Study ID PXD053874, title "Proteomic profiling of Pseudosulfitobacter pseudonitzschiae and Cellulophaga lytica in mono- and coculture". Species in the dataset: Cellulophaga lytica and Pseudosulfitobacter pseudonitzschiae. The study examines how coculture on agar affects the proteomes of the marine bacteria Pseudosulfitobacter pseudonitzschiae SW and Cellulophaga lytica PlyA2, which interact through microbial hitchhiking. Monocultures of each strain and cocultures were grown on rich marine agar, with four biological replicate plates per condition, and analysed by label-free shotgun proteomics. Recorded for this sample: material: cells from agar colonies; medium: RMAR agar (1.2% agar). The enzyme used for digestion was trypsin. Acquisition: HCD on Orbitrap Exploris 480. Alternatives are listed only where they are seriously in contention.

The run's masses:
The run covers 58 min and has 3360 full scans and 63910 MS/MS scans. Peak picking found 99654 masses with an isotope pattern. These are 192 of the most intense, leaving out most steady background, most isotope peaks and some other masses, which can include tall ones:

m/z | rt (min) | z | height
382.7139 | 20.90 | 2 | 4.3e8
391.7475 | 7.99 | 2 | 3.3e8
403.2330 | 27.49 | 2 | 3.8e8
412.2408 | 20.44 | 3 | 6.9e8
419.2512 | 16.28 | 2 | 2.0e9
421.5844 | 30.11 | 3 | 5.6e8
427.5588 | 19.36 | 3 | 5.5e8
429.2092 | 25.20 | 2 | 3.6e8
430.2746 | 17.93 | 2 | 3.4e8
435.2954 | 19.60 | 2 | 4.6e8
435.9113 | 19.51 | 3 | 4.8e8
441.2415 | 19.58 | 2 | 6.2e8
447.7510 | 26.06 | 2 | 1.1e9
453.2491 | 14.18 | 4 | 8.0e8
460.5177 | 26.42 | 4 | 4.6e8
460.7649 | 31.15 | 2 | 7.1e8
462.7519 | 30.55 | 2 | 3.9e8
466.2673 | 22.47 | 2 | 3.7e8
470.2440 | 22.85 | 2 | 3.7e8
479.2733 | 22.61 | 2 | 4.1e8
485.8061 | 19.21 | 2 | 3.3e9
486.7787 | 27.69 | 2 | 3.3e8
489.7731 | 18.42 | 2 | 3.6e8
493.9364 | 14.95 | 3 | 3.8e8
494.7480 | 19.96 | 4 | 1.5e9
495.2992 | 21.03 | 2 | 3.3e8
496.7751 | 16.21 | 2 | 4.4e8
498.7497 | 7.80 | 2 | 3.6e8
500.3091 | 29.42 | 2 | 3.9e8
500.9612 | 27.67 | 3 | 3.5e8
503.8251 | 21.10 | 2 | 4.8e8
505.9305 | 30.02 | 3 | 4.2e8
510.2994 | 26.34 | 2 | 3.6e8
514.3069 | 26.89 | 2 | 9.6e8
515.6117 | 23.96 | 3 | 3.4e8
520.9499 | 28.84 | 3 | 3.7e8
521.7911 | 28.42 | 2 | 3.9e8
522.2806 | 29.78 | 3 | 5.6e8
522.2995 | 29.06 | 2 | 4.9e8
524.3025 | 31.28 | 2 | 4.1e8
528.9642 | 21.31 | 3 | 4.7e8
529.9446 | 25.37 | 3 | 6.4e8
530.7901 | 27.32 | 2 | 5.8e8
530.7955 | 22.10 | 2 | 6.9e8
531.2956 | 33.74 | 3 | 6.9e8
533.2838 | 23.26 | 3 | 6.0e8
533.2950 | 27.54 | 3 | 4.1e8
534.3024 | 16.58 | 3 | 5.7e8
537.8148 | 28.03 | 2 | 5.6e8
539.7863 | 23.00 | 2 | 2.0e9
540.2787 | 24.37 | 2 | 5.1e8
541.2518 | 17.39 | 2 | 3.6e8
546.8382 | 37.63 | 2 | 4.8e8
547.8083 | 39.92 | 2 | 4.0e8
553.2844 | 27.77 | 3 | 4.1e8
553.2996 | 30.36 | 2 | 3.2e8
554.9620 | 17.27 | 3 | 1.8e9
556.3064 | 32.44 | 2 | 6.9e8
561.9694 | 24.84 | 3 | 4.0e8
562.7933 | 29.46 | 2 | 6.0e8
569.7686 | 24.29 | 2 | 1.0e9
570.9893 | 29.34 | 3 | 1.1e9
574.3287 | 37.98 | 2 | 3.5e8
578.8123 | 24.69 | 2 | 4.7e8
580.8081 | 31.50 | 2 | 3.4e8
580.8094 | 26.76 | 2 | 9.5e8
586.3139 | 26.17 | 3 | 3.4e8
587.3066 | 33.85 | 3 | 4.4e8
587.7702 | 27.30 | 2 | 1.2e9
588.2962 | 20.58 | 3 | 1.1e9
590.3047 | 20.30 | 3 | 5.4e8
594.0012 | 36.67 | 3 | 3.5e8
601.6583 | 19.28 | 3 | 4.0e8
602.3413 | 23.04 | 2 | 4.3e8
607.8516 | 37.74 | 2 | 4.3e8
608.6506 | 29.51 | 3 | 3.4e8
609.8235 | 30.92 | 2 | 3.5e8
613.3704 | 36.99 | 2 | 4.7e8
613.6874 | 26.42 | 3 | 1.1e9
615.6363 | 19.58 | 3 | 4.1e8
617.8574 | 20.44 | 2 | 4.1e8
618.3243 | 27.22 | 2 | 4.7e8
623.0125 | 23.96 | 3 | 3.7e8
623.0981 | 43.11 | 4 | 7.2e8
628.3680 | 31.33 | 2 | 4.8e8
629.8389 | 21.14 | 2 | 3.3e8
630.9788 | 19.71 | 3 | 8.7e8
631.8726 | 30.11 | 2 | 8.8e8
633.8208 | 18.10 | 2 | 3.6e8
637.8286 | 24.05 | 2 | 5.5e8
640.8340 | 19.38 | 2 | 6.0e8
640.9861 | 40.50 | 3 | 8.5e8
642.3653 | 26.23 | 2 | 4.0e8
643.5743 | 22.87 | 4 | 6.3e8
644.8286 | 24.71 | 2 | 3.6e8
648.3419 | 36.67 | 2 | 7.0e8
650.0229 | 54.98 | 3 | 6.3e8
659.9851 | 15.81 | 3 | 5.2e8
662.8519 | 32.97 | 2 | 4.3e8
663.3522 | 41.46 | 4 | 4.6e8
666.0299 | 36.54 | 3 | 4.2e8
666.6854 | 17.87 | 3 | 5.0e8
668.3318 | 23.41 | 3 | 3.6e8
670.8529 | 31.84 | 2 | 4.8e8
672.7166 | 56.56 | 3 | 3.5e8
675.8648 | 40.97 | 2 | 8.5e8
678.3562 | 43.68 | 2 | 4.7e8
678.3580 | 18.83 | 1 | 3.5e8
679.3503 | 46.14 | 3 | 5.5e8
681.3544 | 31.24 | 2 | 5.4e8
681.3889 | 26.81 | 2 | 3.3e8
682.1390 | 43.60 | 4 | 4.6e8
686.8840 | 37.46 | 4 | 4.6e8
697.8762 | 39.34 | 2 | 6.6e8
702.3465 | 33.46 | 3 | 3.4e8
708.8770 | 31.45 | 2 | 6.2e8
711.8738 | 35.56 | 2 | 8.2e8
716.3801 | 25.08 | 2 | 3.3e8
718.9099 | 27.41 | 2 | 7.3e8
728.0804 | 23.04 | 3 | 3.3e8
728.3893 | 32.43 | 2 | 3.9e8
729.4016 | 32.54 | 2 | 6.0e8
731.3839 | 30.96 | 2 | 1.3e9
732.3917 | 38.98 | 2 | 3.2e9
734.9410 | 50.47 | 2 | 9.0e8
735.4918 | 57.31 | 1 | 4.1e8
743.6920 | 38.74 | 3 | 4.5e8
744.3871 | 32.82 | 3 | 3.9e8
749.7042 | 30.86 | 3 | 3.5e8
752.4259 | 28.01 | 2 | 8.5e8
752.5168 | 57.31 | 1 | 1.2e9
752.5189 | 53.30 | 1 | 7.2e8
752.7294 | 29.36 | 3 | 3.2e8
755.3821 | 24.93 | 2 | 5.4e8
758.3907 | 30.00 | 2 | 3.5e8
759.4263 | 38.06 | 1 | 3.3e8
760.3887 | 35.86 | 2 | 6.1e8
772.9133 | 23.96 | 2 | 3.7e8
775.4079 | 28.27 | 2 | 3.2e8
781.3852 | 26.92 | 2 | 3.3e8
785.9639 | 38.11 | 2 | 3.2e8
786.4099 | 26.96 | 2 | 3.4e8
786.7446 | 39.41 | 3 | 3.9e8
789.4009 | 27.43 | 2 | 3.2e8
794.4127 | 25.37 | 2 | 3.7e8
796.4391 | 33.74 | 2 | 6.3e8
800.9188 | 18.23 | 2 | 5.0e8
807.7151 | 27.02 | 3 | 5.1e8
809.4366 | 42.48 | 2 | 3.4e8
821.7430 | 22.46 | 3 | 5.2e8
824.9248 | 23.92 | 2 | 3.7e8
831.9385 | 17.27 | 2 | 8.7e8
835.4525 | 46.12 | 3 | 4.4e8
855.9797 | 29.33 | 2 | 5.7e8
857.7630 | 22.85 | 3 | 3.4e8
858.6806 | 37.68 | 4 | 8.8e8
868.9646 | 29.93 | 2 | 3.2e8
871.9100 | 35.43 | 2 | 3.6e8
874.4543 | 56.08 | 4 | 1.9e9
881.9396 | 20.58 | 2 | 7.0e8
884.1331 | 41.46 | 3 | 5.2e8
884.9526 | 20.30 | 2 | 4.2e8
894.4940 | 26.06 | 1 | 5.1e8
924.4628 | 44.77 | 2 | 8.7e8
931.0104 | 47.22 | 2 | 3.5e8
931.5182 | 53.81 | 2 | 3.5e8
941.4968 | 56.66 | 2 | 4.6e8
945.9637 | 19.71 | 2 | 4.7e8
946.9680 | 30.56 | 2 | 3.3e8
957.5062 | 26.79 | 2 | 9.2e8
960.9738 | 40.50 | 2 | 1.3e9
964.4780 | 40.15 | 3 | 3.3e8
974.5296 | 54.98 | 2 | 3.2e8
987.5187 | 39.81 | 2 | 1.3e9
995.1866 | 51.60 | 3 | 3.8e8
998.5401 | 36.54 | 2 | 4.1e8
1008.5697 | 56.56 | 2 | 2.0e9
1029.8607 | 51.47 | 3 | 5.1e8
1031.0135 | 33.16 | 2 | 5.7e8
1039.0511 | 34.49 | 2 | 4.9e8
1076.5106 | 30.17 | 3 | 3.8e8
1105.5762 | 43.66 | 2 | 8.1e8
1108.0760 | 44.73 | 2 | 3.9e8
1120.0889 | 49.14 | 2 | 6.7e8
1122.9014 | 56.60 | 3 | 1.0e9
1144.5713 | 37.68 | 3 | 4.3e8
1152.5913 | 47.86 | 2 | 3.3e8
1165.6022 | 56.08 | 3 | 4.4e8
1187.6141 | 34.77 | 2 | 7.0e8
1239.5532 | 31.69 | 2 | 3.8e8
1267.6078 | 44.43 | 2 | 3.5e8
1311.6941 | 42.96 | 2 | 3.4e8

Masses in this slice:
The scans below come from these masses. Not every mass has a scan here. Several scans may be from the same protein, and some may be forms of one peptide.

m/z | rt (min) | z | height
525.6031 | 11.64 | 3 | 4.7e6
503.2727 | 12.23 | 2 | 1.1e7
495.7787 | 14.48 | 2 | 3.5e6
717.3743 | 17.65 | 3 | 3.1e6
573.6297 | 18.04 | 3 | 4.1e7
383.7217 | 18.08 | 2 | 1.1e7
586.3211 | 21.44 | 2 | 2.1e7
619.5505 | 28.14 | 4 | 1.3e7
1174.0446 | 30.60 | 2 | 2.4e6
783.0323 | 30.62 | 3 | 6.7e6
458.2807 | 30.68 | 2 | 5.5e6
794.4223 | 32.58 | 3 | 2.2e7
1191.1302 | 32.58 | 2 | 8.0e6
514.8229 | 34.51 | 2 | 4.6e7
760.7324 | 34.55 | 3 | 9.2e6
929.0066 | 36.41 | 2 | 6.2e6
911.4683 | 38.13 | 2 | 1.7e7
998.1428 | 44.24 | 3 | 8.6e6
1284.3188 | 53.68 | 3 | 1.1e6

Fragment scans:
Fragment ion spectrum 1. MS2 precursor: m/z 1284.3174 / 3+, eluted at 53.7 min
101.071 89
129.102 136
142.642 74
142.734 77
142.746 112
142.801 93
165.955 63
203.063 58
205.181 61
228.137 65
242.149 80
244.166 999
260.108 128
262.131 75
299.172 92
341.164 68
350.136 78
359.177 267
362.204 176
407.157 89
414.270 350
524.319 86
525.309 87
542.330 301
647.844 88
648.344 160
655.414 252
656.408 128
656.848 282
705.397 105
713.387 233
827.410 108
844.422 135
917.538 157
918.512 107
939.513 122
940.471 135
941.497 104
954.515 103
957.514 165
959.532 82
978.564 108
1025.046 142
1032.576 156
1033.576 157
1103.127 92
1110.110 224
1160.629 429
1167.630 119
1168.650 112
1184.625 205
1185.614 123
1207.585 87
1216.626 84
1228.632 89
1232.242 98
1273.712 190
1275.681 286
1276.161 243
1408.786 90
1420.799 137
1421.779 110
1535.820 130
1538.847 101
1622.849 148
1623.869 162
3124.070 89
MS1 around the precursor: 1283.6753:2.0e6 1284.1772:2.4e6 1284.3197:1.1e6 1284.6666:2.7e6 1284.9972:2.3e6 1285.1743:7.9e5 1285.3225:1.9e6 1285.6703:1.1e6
Fragment ions: 101.071 is a1+; 129.102 is y1-H2O+; 242.149 is internal-IQ; 244.166 is y2+; 260.108 is b2+; 299.172 is internal-GIQ; 341.164 is b3-H2O+; 350.136 is internal-SDF; 359.177 is b3+; 407.157 is internal-QDY; 414.270 is y4+; 525.309 is y5-NH3+; 542.330 is y5+; 647.844 is b12-H2O++; 648.344 is b12-NH3++; 655.414 is y6+; 656.848 is b12++; 713.387 is b13++; 827.410 is b7-NH3+; 844.422 is b7+; 917.538 is y8+; 939.513 is b8-H2O+; 940.471 is b8-NH3+; 957.514 is b8+; 1032.576 is y9+; 1033.576 is y9+ M+1; 1160.629 is y10+; 1167.630 is b11-NH3+; 1184.625 is b11+; 1207.585 is b22-NH3++; 1273.712 is y11+; 1420.799 is y12+; 1535.820 is y13+; 1538.847 is b14+; 1622.849 is y14+; 1623.869 is y29-H2O++
First choice: QMVIDKELGGIQLIADNNFESDFIQDYVIQGIPK
Certainty: strong
Other contenders: n/a

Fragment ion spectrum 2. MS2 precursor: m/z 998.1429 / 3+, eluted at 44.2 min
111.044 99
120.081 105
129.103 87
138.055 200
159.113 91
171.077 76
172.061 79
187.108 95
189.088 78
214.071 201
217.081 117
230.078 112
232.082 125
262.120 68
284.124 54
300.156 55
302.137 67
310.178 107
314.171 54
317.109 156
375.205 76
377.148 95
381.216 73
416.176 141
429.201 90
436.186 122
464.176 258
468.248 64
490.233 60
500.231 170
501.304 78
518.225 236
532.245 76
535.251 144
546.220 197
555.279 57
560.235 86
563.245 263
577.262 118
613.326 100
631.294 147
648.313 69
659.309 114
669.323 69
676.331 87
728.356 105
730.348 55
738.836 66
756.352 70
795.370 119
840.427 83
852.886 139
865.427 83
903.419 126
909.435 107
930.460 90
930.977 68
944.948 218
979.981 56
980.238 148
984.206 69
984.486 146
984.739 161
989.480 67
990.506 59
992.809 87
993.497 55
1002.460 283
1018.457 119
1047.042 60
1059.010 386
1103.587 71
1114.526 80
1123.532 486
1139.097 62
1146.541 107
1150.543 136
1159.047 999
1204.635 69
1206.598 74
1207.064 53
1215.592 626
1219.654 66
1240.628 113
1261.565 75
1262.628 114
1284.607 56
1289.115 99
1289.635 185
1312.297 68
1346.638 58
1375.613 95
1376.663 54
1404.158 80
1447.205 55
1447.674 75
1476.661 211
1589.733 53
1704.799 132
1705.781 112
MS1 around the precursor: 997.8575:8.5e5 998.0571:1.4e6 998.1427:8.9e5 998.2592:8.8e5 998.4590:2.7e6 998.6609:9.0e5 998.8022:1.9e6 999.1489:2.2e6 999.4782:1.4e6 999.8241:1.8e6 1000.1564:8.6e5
Fragment ions: 120.081 is imm(F); 129.103 is y1-H2O+; 159.113 is a2+; 187.108 is b2+; 230.078 is internal-DN; 262.120 is internal-NF; 284.124 is b3-H2O+; 300.156 is internal-LDA; 302.137 is b3+; 310.178 is y2+; 314.171 is internal-LAE; 317.109 is internal-SDN; 375.205 is internal-NFL; 377.148 is internal-DNF; 381.216 is y3+; 416.176 is b4+; 429.201 is internal-AELD; 436.186 is internal-FSNS; 464.176 is internal-SDNF; 468.248 is y4+; 490.233 is internal-DNFL; 535.251 is a5+; 546.220 is b5-NH3+; 555.279 is y5+; 563.245 is b5+; 631.294 is y11++; 659.309 is b6-NH3+; 669.323 is y6+; 676.331 is b6+; 730.348 is b7-NH3+; 738.836 is y13++; 756.352 is y7+; 795.370 is y14++; 852.886 is y15++; 903.419 is y8+; 909.435 is y16++; 944.948 is y17++; 989.480 is b9+; 1002.460 is y18++; 1018.457 is y9+; 1059.010 is y19++; 1114.526 is y20-H2O++; 1123.532 is y20++; 1146.541 is y10+; 1150.543 is y21-NH3++; 1159.047 is y21++; 1206.598 is y22-H2O++; 1207.064 is y22-NH3++; 1215.592 is y22++; 1261.565 is y11+; 1289.115 is y23++; 1375.613 is y12+; 1476.661 is y13+; 1589.733 is y14+; 1704.799 is y15+
First choice: VSDNFLAELDAIDITNDKDFSNSSAYK
Certainty: very strong
Other contenders: n/a

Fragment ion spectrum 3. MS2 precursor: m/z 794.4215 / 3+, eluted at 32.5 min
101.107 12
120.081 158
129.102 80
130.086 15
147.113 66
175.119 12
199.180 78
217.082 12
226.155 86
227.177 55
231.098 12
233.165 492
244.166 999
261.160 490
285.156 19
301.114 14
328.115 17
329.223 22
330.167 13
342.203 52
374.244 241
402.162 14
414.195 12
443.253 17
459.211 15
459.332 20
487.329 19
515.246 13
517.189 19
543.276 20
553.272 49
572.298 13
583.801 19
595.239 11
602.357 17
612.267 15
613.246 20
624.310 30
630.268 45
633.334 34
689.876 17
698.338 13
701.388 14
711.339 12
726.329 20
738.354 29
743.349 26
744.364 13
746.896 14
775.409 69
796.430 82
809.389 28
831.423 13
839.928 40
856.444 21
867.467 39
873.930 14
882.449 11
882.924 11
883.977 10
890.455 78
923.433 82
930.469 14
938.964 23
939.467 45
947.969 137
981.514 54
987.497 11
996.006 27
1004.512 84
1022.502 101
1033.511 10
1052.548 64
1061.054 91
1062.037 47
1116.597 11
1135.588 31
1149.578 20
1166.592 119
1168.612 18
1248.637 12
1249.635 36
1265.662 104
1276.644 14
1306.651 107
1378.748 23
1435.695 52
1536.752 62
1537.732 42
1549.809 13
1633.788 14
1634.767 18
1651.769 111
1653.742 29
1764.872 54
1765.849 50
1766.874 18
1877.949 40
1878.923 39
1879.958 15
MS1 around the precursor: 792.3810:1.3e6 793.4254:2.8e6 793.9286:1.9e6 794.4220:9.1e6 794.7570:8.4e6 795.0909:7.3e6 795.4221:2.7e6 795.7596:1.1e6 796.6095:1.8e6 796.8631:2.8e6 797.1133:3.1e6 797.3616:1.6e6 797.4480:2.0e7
Fragment ions: 101.107 is imm(K); 120.081 is imm(F); 129.102 is y1-H2O+; 130.086 is y1-NH3+; 147.113 is y1+; 199.180 is internal-IL-CO; 217.082 is internal-DT; 226.155 is y2-H2O+; 227.177 is internal-IL; 231.098 is internal-TE; 233.165 is a2+; 244.166 is y2+; 261.160 is b2+; 285.156 is internal-GNI; 301.114 is internal-EGN; 330.167 is internal-LDT; 342.203 is internal-LLD; 374.244 is b3+; 402.162 is internal-TEGN; 414.195 is internal-EGNI; 443.253 is internal-LLDT; 459.211 is internal-LDTE; 459.332 is a4+; 487.329 is b4+; 543.276 is y5+; 553.272 is internal-PRPSD; 583.801 is y11++; 602.357 is b5+; 633.334 is y12++; 689.876 is y13++; 746.896 is y14++; 775.409 is y15++; 796.430 is y7+; 831.423 is y16-NH3++; 839.928 is y16++; 867.467 is y8+; 890.455 is y17++; 938.964 is y18-H2O++; 939.467 is y18-H2O++ M+1; 947.969 is y18++; 981.514 is y9+; 996.006 is y19-NH3++; 1004.512 is y19++; 1052.548 is y10+; 1061.054 is y20++; 1116.597 is b10+; 1166.592 is y11+; 1248.637 is y12-NH3+; 1265.662 is y12+; 1378.748 is y13+; 1549.809 is y15+
First choice: FILLDTEGNIVNANAPRPSDPK
Certainty: very strong
Other contenders: n/a

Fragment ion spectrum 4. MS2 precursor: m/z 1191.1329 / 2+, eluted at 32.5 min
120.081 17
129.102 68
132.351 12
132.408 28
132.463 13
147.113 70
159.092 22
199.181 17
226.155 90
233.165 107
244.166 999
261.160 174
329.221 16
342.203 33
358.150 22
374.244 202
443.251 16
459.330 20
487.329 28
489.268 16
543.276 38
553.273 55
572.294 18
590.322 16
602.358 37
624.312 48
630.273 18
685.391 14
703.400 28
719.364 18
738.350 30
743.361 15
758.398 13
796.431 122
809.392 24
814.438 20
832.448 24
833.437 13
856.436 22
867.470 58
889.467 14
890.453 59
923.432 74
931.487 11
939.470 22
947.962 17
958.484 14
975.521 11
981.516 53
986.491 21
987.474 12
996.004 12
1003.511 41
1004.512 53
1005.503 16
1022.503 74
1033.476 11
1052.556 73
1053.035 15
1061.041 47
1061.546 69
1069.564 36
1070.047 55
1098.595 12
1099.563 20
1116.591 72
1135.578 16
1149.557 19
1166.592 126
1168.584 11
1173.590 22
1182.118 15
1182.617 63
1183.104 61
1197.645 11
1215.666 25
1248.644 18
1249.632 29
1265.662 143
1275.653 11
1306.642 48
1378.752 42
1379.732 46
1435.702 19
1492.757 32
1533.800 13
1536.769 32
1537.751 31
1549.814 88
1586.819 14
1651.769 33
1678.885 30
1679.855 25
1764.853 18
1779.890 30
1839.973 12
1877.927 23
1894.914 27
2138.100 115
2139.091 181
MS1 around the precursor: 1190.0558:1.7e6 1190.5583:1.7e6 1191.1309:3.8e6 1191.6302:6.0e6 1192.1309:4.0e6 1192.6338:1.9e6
Same neutral mass as scan 3, at another charge and at about the same time. The peaks in common include scan 3's y11+, y12+, y13+, y15+, y17++, y18++, y19++ and y20++.
Fragment ions: 120.081 is imm(F); 129.102 is y1-H2O+; 147.113 is y1+; 226.155 is y2-H2O+; 233.165 is a2+; 244.166 is y2+; 261.160 is b2+; 342.203 is internal-LLD; 374.244 is b3+; 443.251 is internal-LLDT; 459.330 is a4+; 487.329 is b4+; 543.276 is y5+; 553.273 is internal-PRPSD; 602.358 is b5+; 685.391 is b6-H2O+; 703.400 is b6+; 796.431 is y7+; 814.438 is b7-H2O+; 832.448 is b7+; 867.470 is y8+; 889.467 is b8+; 890.453 is y17++; 947.962 is y18++; 975.521 is a9+; 981.516 is y9+; 986.491 is b9-NH3+; 996.004 is y19-NH3++; 1003.511 is b9+; 1004.512 is y19++; 1052.556 is y10+; 1061.041 is y20++; 1061.546 is y20++ M+1; 1069.564 is b20++; 1098.595 is b10-H2O+; 1099.563 is b10-NH3+; 1116.591 is b10+; 1149.557 is y11-NH3+; 1166.592 is y11+; 1182.118 is precursor-H2O++; 1182.617 is precursor-NH3++; 1197.645 is b11-H2O+; 1215.666 is b11+; 1248.644 is y12-NH3+; 1265.662 is y12+; 1378.752 is y13+; 1549.814 is y15+; 1779.890 is y17+; 1877.927 is y18-NH3+; 1894.914 is y18+; 2138.100 is b20+; 2139.091 is b20+ M+1
First choice: FILLDTEGNIVNANAPRPSDPK
Certainty: very strong
Other contenders: n/a

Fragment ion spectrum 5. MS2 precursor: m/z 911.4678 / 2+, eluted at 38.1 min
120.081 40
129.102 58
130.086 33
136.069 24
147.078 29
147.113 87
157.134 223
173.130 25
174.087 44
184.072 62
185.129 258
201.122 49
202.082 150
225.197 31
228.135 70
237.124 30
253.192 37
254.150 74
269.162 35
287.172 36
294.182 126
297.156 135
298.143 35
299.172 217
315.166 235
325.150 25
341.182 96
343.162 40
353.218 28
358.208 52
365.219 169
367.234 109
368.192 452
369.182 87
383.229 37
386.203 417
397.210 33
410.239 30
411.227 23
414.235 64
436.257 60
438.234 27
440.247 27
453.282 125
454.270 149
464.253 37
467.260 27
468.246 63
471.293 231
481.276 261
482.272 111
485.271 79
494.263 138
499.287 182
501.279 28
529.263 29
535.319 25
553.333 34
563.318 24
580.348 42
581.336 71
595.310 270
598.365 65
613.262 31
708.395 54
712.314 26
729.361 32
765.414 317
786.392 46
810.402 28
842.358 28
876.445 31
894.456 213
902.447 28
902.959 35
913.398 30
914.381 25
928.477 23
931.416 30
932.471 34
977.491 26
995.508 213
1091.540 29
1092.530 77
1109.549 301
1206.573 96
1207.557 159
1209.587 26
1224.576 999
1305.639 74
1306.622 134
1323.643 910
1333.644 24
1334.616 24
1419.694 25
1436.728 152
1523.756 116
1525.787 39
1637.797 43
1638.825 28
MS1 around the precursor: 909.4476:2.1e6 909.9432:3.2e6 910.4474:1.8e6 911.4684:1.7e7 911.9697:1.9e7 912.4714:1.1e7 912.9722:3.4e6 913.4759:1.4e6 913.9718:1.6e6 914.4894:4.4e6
Fragment ions: 120.081 is imm(F); 129.102 is y1-H2O+; 130.086 is y1-NH3+; 147.113 is y1+; 157.134 is a2+; 173.130 is internal-SL-CO; 174.087 is internal-NS-CO; 184.072 is internal-NS-H2O; 185.129 is b2+; 201.122 is internal-SL; 202.082 is internal-NS; 228.135 is internal-LN; 294.182 is y2+; 297.156 is internal-LNS-H2O; 299.172 is b3+; 315.166 is internal-LNS; 358.208 is a4+; 365.219 is y3+; 368.192 is b4-H2O+; 369.182 is b4-NH3+; 386.203 is b4+; 414.235 is internal-NSLV; 471.293 is a5+; 481.276 is b5-H2O+; 494.263 is y4+; 499.287 is b5+; 580.348 is b6-H2O+; 581.336 is b6-NH3+; 595.310 is y5+; 708.395 is y6+; 765.414 is y7+; 810.402 is b8-NH3+; 876.445 is y8-H2O+; 894.456 is y8+; 902.959 is precursor-NH3++; 928.477 is b9+; 977.491 is y9-H2O+; 995.508 is y9+; 1091.540 is y10-H2O+; 1092.530 is y10-NH3+; 1109.549 is y10+; 1206.573 is y11-H2O+; 1207.557 is y11-NH3+; 1224.576 is y11+; 1305.639 is y12-H2O+; 1306.622 is y12-NH3+; 1323.643 is y12+; 1419.694 is y13-NH3+; 1436.728 is y13+; 1523.756 is y14+; 1637.797 is y15+
First choice: ALNSLVDNTEGLTEAFK
Certainty: very strong
Other contenders: n/a

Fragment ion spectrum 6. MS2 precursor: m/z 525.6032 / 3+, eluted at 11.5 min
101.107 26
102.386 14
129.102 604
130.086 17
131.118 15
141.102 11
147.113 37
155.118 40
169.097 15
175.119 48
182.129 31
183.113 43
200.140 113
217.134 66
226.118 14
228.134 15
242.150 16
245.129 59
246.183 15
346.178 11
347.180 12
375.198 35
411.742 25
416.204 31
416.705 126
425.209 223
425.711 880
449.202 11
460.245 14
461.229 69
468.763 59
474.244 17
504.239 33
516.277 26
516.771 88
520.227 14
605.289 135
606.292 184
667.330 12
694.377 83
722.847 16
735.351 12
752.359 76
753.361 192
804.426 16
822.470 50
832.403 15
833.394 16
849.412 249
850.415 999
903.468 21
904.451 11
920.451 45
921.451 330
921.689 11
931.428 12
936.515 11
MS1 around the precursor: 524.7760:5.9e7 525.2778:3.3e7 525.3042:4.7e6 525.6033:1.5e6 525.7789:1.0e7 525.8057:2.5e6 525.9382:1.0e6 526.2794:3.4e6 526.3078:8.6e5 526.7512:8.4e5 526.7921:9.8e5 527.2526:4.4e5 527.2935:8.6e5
Fragment ions: no assignments
First choice: unassigned

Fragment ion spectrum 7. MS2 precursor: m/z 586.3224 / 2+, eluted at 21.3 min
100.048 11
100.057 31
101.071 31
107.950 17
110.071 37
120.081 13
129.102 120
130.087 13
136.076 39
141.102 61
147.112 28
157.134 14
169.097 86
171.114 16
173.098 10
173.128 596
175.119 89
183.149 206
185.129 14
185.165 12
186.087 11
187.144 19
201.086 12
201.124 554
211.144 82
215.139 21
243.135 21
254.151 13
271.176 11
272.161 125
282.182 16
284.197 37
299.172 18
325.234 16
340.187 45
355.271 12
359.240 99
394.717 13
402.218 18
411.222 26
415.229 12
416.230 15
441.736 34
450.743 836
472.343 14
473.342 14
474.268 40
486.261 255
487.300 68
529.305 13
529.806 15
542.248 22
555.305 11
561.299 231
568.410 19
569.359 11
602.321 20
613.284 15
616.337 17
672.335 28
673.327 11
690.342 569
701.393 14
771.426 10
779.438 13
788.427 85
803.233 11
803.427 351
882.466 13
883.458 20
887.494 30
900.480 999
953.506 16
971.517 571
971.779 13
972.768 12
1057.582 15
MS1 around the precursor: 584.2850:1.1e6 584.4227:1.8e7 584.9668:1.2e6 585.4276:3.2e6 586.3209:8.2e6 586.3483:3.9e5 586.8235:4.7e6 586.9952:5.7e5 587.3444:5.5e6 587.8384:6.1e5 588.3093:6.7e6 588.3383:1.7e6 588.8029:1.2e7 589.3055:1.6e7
Fragment ions: 141.102 is internal-AP-CO; 157.134 is internal-AI-CO; 169.097 is internal-AP; 171.114 is internal-VA; 173.128 is a2+; 175.119 is y1+; 183.149 is internal-PI-CO; 185.129 is internal-AI; 201.124 is b2+; 211.144 is internal-PI; 215.139 is internal-IE-CO; 243.135 is internal-IE; 254.151 is b3-H2O+; 271.176 is y2-NH3+; 272.161 is b3+; 282.182 is internal-API; 340.187 is internal-PIE; 359.240 is y3+; 402.218 is y7++; 411.222 is internal-APIE; 441.736 is y8-H2O++; 450.743 is y8++; 474.268 is y4+; 486.261 is y9++; 542.248 is internal-PIESD; 561.299 is y5+; 613.284 is internal-PIESDA; 672.335 is y6-H2O+; 690.342 is y6+; 803.427 is y7+; 882.466 is y8-H2O+; 883.458 is y8-NH3+; 900.480 is y8+; 953.506 is y9-H2O+; 971.517 is y9+
First choice: TVAPIESDAIR
Certainty: very strong
Other contenders: n/a

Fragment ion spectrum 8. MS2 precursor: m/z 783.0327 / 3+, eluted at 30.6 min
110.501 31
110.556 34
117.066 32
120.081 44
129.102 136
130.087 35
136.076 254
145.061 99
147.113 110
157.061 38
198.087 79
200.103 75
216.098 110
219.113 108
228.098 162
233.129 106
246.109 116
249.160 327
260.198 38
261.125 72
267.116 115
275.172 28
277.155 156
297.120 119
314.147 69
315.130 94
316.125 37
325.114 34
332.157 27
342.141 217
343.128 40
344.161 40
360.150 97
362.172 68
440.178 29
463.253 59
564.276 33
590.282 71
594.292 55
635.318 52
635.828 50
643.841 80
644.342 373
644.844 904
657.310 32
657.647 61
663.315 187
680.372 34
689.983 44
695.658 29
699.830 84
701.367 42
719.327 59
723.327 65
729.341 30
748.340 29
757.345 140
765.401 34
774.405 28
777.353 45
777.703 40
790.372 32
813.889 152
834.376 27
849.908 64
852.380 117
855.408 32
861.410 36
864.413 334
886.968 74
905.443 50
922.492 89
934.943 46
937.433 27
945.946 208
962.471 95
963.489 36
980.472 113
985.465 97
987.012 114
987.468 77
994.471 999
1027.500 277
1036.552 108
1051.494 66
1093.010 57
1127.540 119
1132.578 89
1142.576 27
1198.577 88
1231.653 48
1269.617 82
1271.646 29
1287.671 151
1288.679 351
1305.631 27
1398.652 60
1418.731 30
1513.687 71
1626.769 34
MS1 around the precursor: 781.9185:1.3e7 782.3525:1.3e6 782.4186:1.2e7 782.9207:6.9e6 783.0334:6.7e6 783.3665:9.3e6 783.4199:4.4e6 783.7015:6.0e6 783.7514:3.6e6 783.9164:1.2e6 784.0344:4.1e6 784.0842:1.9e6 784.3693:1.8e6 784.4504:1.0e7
Fragment ions: 117.066 is a2+; 120.081 is imm(F); 129.102 is y1-H2O+; 130.087 is y1-NH3+; 136.076 is imm(Y); 145.061 is b2+; 147.113 is y1+; 198.087 is internal-TN-H2O; 216.098 is internal-TN; 219.113 is internal-AF; 228.098 is b3-H2O+; 233.129 is internal-PY-CO; 246.109 is b3+; 261.125 is internal-PY; 275.172 is y2+; 332.157 is a4+; 342.141 is b4-H2O+; 343.128 is b4-NH3+; 360.150 is b4+; 362.172 is y6++; 440.178 is b5-NH3+; 463.253 is y4+; 564.276 is y9++; 590.282 is internal-PYTLD; 594.292 is y5+; 635.318 is y11++; 699.830 is y12++; 719.327 is internal-PYTLDE; 723.327 is y6+; 748.340 is y13-H2O++; 757.345 is y13++; 777.353 is precursor-NH3+++; 813.889 is y14++; 834.376 is y7-H2O+; 852.380 is y7+; 855.408 is y15-H2O++; 864.413 is y15++; 937.433 is y16-NH3++; 945.946 is y16++; 962.471 is y8-H2O+; 980.472 is y8+; 985.465 is y17-H2O++; 994.471 is y17++; 1051.494 is y18++; 1093.010 is y19-H2O++; 1127.540 is y9+; 1198.577 is y10+; 1269.617 is y11+; 1398.652 is y12+; 1513.687 is y13+; 1626.769 is y14+
First choice: SGTNPYTLDEAAFKEEMTSQK
Certainty: very strong
Other contenders: n/a

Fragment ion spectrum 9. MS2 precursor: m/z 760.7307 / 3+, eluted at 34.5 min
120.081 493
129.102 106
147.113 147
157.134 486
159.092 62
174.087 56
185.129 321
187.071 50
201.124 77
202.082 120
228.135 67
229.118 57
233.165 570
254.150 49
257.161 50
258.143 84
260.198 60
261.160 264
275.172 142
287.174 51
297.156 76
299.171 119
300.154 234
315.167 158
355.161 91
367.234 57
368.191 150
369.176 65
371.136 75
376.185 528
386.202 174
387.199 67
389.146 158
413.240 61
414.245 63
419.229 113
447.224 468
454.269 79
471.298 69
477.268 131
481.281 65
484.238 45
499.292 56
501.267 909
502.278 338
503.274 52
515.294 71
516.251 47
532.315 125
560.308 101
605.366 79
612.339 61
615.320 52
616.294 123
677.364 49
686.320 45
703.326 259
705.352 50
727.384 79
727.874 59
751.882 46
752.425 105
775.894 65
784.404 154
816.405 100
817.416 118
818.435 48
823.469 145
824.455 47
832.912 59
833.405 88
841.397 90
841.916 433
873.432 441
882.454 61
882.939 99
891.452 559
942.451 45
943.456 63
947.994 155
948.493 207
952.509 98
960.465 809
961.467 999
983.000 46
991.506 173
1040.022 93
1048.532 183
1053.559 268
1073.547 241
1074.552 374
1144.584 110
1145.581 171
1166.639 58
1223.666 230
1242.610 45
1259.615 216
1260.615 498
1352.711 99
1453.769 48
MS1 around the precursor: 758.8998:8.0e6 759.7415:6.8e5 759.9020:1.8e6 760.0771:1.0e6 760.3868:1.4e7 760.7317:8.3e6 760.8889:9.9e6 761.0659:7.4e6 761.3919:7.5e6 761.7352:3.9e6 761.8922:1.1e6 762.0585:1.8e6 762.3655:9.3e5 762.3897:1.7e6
Relative to scan 5, this peptide measures about 458.25 Da heavier. Recurring here: scan 5's b2+, b3+, b4+, b5+ and y1+. Moved by the same mass: that scan's y2+ to 752.425 (y6+ here), y3+ to 823.469 (y7+ here), y4+ to 952.509 (y8+ here), y5+ to 1053.559 (y9+ here), y6+ to 1166.639 (y10+ here).
Fragment ions: 120.081 is imm(F); 129.102 is y1-H2O+; 147.113 is y1+; 157.134 is a2+; 185.129 is b2+; 257.161 is y2-H2O+; 258.143 is y2-NH3+; 275.172 is y2+; 297.156 is internal-LNS-H2O; 299.171 is b3+; 300.154 is internal-EGL; 315.167 is internal-LNS; 368.191 is b4-H2O+; 369.176 is b4-NH3+; 386.202 is b4+; 477.268 is y4+; 481.281 is b5-H2O+; 499.292 is b5+; 605.366 is y5+; 612.339 is y11++; 727.384 is y13++; 752.425 is y6+; 775.894 is y14-NH3++; 784.404 is y14++; 823.469 is y7+; 832.912 is y15-H2O++; 833.405 is y15-NH3++; 841.916 is y15++; 882.454 is y16-H2O++; 882.939 is y16-NH3++; 891.452 is y16++; 947.994 is y17++; 948.493 is y17++ M+1; 952.509 is y8+; 983.000 is y18-NH3++; 991.506 is y18++; 1040.022 is y19-NH3++; 1048.532 is y19++; 1053.559 is y9+; 1166.639 is y10+; 1223.666 is y11+; 1352.711 is y12+; 1453.769 is y13+
First choice: ALNSLVDNTEGLTEAFKTTQK
Certainty: very strong
Other contenders: n/a
Probable co-eluting peptide: FLDALSGLSDPEQK [z=2] - 261.160 is b2+; 376.185 is b3+; 447.224 is b4+; 501.267 is y4+; 560.308 is b5+; 616.294 is y5+; 703.326 is y6+; 873.432 is y8+; 960.465 is y9+; 1073.547 is y10+; 1144.584 is y11+; 1259.615 is y12+

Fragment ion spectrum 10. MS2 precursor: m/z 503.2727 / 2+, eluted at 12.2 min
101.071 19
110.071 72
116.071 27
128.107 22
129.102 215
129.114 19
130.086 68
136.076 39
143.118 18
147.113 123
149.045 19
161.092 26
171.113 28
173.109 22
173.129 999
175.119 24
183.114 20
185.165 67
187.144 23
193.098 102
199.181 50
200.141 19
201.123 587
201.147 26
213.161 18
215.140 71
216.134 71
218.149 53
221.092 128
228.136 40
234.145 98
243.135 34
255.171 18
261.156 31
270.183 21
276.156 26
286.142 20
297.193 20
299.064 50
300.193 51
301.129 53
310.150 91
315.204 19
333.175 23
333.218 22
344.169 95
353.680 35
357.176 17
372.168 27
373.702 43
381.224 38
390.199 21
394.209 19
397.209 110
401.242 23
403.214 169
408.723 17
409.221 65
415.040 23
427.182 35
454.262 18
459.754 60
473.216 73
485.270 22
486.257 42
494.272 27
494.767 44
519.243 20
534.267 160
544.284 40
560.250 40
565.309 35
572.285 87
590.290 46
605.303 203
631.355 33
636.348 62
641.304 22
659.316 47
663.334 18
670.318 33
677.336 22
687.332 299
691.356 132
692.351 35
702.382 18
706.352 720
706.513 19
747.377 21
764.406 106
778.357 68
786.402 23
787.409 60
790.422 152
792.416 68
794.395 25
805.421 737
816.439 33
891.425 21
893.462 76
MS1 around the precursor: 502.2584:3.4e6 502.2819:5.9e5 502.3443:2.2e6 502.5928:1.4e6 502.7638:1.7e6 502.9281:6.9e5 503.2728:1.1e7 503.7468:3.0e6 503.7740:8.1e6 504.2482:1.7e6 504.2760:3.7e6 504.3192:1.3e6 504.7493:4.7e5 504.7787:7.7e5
Fragment ions: 110.071 is imm(H); 129.102 is y1-H2O+; 130.086 is y1-NH3+; 136.076 is imm(Y); 147.113 is y1+; 173.129 is a2+; 183.114 is b2-H2O+; 185.165 is internal-LV-CO; 201.123 is b2+; 213.161 is internal-LV; 216.134 is y2-H2O+; 234.145 is y2+; 300.193 is b3+; 301.129 is internal-HY; 310.150 is internal-TAH; 353.680 is y6++; 372.168 is internal-AHY; 394.209 is y7-H2O++; 397.209 is y3+; 401.242 is b4+; 403.214 is y7++; 409.221 is internal-VTAH; 454.262 is b5-H2O+; 459.754 is y8++; 473.216 is internal-TAHY; 494.272 is precursor-H2O++; 534.267 is y4+; 605.303 is y5+; 706.352 is y6+; 787.409 is y7-H2O+; 805.421 is y7+
First choice: SLVTAHYSK
Certainty: very strong
Other contenders: n/a
Probable co-eluting peptide: GYVPAEENK [z=2] - 221.092 is b2+; 261.156 is y2+; 390.199 is y3+; 519.243 is y4+; 687.332 is y6+; 786.402 is y7+

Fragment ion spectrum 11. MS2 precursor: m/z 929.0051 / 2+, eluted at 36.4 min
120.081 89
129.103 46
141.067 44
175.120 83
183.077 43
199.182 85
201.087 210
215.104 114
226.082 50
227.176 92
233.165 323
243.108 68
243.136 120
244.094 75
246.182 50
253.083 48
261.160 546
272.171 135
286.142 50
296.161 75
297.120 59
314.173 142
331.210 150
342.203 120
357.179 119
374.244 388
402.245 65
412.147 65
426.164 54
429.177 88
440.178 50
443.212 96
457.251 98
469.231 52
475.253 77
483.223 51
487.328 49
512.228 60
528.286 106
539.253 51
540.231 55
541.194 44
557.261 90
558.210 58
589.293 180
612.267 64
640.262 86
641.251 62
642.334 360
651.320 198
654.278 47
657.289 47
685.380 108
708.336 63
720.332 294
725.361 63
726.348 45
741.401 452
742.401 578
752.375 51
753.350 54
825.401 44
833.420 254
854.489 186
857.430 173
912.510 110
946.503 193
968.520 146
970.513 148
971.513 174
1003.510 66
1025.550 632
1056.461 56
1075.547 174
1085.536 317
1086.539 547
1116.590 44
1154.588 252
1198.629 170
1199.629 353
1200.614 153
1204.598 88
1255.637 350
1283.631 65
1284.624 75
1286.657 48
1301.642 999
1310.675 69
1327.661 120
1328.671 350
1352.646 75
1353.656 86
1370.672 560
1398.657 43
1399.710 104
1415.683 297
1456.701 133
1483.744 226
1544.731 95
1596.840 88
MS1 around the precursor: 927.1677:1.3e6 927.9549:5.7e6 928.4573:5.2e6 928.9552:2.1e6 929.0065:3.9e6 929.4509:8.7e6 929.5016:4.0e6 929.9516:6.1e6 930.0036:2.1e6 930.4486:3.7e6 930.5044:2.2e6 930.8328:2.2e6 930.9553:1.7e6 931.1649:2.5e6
Against scan 3, the neutral mass is about 524.25 Da lighter. Recurring here: that scan's b2+, b3+, b4+ and b10+. Moved by the same mass: that scan's y11+ to 642.334 (y6+ here), y12+ to 741.401 (y7+ here), y13+ to 854.489 (y8+ here), y15+ to 1025.550 (y10+ here).
Fragment ions: 120.081 is imm(F); 175.120 is y1+; 233.165 is a2+; 261.160 is b2+; 272.171 is y2+; 342.203 is internal-LLD; 374.244 is b3+; 457.251 is y4+; 487.328 is b4+; 528.286 is y5+; 642.334 is y6+; 685.380 is b6-H2O+; 741.401 is y7+; 854.489 is y8+; 968.520 is y9+; 1003.510 is b9+; 1025.550 is y10+; 1116.590 is b10+; 1154.588 is y11+; 1198.629 is b11-NH3+; 1255.637 is y12+; 1352.646 is y13-H2O+; 1353.656 is y13-NH3+; 1370.672 is y13+; 1483.744 is y14+; 1596.840 is y15+
First choice: FILLDTEGNIVNANAPR
Certainty: strong
Other contenders: n/a

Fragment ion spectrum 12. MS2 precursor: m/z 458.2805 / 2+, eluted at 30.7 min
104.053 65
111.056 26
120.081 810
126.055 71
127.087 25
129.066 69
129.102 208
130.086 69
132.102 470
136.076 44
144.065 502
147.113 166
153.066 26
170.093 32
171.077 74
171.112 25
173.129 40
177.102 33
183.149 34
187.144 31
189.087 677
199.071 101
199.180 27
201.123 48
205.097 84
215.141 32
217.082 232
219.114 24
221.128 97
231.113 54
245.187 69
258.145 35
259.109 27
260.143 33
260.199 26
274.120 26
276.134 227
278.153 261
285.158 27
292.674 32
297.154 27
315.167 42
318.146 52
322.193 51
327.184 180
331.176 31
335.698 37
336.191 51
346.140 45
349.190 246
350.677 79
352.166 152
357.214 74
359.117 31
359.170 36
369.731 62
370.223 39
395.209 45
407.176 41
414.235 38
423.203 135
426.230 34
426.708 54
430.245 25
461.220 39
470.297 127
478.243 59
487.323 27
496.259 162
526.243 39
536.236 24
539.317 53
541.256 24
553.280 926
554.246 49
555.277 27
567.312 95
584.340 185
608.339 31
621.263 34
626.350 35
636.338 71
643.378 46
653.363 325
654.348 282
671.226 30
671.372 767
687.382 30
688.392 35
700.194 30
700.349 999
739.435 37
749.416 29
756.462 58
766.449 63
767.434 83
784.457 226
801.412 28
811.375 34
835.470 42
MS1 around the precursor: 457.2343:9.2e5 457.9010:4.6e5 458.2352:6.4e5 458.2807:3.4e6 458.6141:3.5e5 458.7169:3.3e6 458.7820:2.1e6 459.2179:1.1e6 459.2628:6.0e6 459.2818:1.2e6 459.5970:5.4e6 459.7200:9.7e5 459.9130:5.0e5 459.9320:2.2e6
Fragment ions: 132.102 is y1+; 245.187 is y2+; 258.145 is b2+; 292.674 is b5++; 297.154 is internal-LNS-H2O; 315.167 is internal-LNS; 327.184 is b6-H2O++; 336.191 is b6++; 357.214 is b3+; 414.235 is internal-VLNS; 470.297 is b4+; 567.312 is b5-NH3+; 584.340 is b5+; 643.378 is a6+; 653.363 is b6-H2O+; 654.348 is b6-NH3+; 671.372 is b6+; 756.462 is a7+; 766.449 is b7-H2O+; 767.434 is b7-NH3+; 784.457 is b7+
First choice: KEVLNSLL
Certainty: very strong
Other contenders: n/a

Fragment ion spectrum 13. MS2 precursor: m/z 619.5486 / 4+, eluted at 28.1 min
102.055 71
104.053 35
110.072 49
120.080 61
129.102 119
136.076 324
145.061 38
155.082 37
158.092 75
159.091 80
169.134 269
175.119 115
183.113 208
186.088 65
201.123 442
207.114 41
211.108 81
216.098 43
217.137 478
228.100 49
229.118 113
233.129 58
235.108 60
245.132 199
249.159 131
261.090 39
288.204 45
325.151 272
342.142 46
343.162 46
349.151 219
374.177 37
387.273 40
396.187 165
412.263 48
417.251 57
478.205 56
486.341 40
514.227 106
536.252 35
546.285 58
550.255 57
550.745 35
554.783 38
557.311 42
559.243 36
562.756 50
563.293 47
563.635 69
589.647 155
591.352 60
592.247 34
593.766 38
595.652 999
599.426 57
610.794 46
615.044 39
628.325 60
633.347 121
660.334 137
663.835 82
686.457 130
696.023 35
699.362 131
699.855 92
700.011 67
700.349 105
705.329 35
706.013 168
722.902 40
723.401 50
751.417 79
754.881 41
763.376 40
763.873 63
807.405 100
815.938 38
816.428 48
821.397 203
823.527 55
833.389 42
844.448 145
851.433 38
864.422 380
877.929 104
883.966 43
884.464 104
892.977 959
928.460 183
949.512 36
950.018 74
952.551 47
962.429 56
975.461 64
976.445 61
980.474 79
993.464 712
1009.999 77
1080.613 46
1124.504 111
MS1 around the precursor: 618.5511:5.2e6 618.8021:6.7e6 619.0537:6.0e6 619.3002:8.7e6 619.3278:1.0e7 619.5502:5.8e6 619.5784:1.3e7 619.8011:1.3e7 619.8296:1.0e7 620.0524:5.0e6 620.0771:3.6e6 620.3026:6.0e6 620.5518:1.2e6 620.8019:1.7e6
Relative to scan 8, the neutral mass is about 128.09 Da heavier. Recurring here: scan 8's b2+. Shifted by that mass, divided by the ion's charge: scan 8's y4+ to 591.352 (y5+ here), y6+ to 851.433 (y7+ here), y7+ to 980.474 (y8+ here), y9++ to 628.325 (y10++ here), y11++ to 699.362 (y12++ here).
Fragment ions: 102.055 is imm(E); 104.053 is imm(M); 120.080 is imm(F); 129.102 is y1-H2O+; 136.076 is imm(Y); 145.061 is b2+; 228.100 is b3-H2O+; 342.142 is b4-H2O+; 554.783 is y9++; 591.352 is y5+; 615.044 is precursor-H2O++++; 628.325 is y10++; 663.835 is y11++; 699.362 is y12++; 706.013 is y18+++; 754.881 is y13-H2O++; 763.873 is y13++; 821.397 is y14++; 851.433 is y7+; 877.929 is y15++; 928.460 is y16++; 980.474 is y8+; 1009.999 is y17++
First choice: SGTNPYTLDEAAFKEEMTSQKK
Certainty: very strong
Other contenders: n/a
Probable co-eluting peptide: EVNAYIPGEGHNLQEHSIVLVR [z=4] - 175.119 is y1+; 229.118 is b2+; 343.162 is b3+; 387.273 is y3+; 486.341 is y4+; 599.426 is y5+; 686.457 is y6+; 1080.613 is y9+

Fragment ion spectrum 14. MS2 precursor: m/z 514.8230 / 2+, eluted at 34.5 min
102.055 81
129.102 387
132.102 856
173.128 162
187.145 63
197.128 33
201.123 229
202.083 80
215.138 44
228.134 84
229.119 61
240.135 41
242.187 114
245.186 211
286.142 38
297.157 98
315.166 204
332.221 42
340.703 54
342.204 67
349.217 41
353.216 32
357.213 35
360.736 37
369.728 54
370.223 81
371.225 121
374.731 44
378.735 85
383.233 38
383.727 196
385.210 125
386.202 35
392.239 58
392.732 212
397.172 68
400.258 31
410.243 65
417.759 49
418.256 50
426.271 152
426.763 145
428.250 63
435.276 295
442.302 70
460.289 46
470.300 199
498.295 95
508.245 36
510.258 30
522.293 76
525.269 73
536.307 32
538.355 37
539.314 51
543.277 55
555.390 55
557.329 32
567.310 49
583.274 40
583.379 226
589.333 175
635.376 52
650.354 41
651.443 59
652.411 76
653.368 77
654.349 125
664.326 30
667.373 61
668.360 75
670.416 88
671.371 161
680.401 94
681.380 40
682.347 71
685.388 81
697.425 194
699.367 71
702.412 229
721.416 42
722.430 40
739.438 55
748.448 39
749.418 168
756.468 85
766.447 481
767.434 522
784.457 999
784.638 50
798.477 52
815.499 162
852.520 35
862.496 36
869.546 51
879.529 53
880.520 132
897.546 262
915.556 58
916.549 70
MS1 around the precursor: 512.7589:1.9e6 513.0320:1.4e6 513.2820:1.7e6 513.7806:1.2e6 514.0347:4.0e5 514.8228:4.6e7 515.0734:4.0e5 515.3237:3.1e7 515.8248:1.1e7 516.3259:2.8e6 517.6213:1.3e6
Relative to scan 12, this peptide measures about 113.08 Da heavier. The peaks in common include scan 12's y1+ and y2+. Moved by the same mass, divided by the ion's charge: that scan's b2+ to 371.225 (b3+ here), b3+ to 470.300 (b4+ here), b4+ to 583.379 (b5+ here), b5+ to 697.425 (b6+ here), b5++ to 349.217 (b6++ here).
Fragment ions: 102.055 is imm(E); 132.102 is y1+; 173.128 is internal-SL-CO; 201.123 is internal-SL; 202.083 is internal-NS; 228.134 is internal-LN; 229.119 is internal-EV; 242.187 is b2+; 245.186 is y2+; 297.157 is internal-LNS-H2O; 315.166 is internal-LNS; 332.221 is y3+; 340.703 is b6-NH3++; 342.204 is internal-EVL; 349.217 is b6++; 353.216 is b3-H2O+; 357.213 is internal-KEV; 371.225 is b3+; 383.727 is b7-H2O++; 392.732 is b7++; 428.250 is y4-H2O+; 442.302 is a4+; 470.300 is b4+; 555.390 is a5+; 583.379 is b5+; 680.401 is b6-NH3+; 697.425 is b6+; 756.468 is a7+; 766.447 is b7-H2O+; 767.434 is b7-NH3+; 784.457 is b7+; 869.546 is a8+; 879.529 is b8-H2O+; 880.520 is b8-NH3+; 897.546 is b8+; 915.556 is y8+
First choice: LKEVLNSLL
Certainty: very strong
Other contenders: n/a
Probable co-eluting peptide: LTILEITRA [z=2] - 215.138 is b2+; 460.289 is y4+; 589.333 is y5+; 702.412 is y6+; 815.499 is y7+; 916.549 is y8+

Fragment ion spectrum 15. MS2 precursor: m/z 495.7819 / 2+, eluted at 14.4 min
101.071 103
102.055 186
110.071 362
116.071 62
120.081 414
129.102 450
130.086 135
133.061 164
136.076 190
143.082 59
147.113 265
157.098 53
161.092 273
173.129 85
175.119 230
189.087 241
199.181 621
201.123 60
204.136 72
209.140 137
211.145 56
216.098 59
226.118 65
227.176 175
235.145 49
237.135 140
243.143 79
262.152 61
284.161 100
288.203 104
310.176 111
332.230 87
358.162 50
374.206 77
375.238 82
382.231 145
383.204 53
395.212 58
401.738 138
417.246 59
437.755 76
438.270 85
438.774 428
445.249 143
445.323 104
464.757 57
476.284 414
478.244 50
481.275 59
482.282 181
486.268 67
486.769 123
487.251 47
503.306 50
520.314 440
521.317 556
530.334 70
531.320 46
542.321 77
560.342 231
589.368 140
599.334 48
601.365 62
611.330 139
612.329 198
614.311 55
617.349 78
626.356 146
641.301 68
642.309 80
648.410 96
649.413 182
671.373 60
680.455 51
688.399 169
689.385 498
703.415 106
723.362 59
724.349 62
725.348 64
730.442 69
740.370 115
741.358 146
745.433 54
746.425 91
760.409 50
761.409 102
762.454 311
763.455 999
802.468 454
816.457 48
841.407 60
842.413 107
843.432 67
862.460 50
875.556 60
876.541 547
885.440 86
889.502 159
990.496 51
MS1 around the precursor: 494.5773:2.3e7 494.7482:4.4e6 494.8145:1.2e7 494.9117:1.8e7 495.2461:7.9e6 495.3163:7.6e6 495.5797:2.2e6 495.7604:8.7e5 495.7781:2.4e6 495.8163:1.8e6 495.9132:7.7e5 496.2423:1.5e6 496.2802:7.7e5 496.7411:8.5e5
Fragment ions: 102.055 is imm(E); 129.102 is y1-H2O+; 130.086 is y1-NH3+; 147.113 is y1+; 161.092 is a2+; 189.087 is b2+; 204.136 is y2+; 284.161 is b3-H2O+; 332.230 is y3+; 358.162 is internal-LED; 401.738 is y7++; 445.249 is y8++; 486.769 is precursor-H2O++; 560.342 is y5+; 671.373 is y6-H2O+; 689.385 is y6+; 802.468 is y7+; 889.502 is y8+
First choice: TSLEDLKGK
Certainty: strong
Other contenders: n/a
Probable co-eluting peptide: HVEQFTEEGHLR [z=3] - 175.119 is y1+; 237.135 is b2+; 288.203 is y2+; 482.282 is y4+; 611.330 is y5+; 641.301 is b5+; 740.370 is y6+

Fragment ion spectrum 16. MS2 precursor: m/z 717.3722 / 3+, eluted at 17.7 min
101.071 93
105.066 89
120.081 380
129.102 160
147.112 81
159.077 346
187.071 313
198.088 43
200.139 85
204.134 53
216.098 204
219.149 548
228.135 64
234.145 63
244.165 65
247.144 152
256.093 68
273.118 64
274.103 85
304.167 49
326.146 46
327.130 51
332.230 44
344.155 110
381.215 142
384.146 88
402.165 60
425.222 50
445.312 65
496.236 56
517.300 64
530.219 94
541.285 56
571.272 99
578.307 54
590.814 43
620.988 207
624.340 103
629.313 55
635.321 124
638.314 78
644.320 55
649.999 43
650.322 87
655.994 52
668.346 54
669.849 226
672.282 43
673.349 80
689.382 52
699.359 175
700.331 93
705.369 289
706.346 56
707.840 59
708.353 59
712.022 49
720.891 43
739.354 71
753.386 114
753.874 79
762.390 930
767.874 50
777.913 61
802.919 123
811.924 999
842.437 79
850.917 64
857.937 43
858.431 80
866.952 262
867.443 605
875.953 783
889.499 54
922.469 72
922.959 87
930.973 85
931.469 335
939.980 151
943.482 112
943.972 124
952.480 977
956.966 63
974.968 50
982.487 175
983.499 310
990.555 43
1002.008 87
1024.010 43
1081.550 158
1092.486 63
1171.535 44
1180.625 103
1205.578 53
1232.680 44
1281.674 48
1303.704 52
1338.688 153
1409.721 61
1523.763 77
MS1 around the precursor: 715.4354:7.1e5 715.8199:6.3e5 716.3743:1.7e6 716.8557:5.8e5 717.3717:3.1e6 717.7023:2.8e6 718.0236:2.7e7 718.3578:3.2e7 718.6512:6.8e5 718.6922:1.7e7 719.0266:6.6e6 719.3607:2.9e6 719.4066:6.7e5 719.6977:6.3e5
Compared with scan 15, the neutral mass is about 1159.55 Da heavier. Recurring here: that scan's y1+, y2+, y3+, y6+ and y8+.
Fragment ions: 120.081 is imm(F); 129.102 is y1-H2O+; 147.112 is y1+; 204.134 is y2+; 219.149 is a2+; 247.144 is b2+; 304.167 is b3+; 332.230 is y3+; 445.312 is y4+; 635.321 is y18+++; 668.346 is y19+++; 689.382 is y6+; 720.891 is y14++; 777.913 is y15++; 842.437 is y16++; 889.499 is y8+; 943.482 is y18-H2O++; 943.972 is y18-NH3++; 952.480 is y18++; 990.555 is y9+; 1002.008 is y19++; 1232.680 is y12+; 1303.704 is y13+
First choice: FVGYENHAGGKTSLEDLKGK
Certainty: very strong
Other contenders: n/a
Probable co-eluting peptide: DASQQVNAGTVVDKDKDFSK [z=3] - 187.071 is b2+; 234.145 is y2+; 274.103 is b3+; 381.215 is y3+; 402.165 is b4+; 496.236 is y4+; 530.219 is b5+; 982.487 is y8+; 1081.550 is y9+; 1180.625 is y10+; 1281.674 is y11+; 1338.688 is y12+; 1409.721 is y13+; 1523.763 is y14+

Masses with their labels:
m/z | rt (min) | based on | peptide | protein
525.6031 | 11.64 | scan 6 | not assigned | -
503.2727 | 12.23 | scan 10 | SLVTAHYSK | Redoxin domain protein (F0RIQ9)
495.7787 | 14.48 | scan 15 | TSLEDLKGK | Redoxin domain protein (F0RIQ9)
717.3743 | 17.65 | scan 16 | FVGYENHAGGKTSLEDLKGK | Redoxin domain protein (F0RIQ9)
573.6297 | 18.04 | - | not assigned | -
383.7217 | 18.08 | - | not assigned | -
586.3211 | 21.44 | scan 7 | TVAPIESDAIR | Redoxin domain protein (F0RIQ9)
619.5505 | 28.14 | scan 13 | SGTNPYTLDEAAFKEEMTSQKK | Redoxin domain protein (F0RIQ9)
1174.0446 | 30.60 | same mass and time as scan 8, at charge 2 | SGTNPYTLDEAAFKEEMTSQK | Redoxin domain protein (F0RIQ9)
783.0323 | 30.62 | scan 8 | SGTNPYTLDEAAFKEEMTSQK | Redoxin domain protein (F0RIQ9)
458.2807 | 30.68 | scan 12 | KEVLNSLL | Redoxin domain protein (F0RIQ9)
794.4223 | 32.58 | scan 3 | FILLDTEGNIVNANAPRPSDPK | Redoxin domain protein (F0RIQ9)
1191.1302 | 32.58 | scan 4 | FILLDTEGNIVNANAPRPSDPK | Redoxin domain protein (F0RIQ9)
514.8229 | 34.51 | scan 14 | LKEVLNSLL | Redoxin domain protein (F0RIQ9)
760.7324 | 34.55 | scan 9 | ALNSLVDNTEGLTEAFKTTQK | Redoxin domain protein (F0RIQ9)
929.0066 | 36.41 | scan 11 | FILLDTEGNIVNANAPR | Redoxin domain protein (F0RIQ9)
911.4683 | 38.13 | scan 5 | ALNSLVDNTEGLTEAFK | Redoxin domain protein (F0RIQ9)
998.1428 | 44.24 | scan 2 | VSDNFLAELDAIDITNDKDFSNSSAYK | Redoxin domain protein (F0RIQ9)
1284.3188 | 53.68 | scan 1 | QMVIDKELGGIQLIADNNFESDFIQDYVIQGIPK | Redoxin domain protein (F0RIQ9)

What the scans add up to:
- Scans 1, 2, 3, 4, 5, 7, 8, 9, 10, 11, 12, 13, 14, 15 and 16: 14 peptides of Redoxin domain protein (Celly_2586, F0RIQ9). These scans cover residues 132-174, 203-238, 258-268, 324-343 and 394-458 of its 458 residues.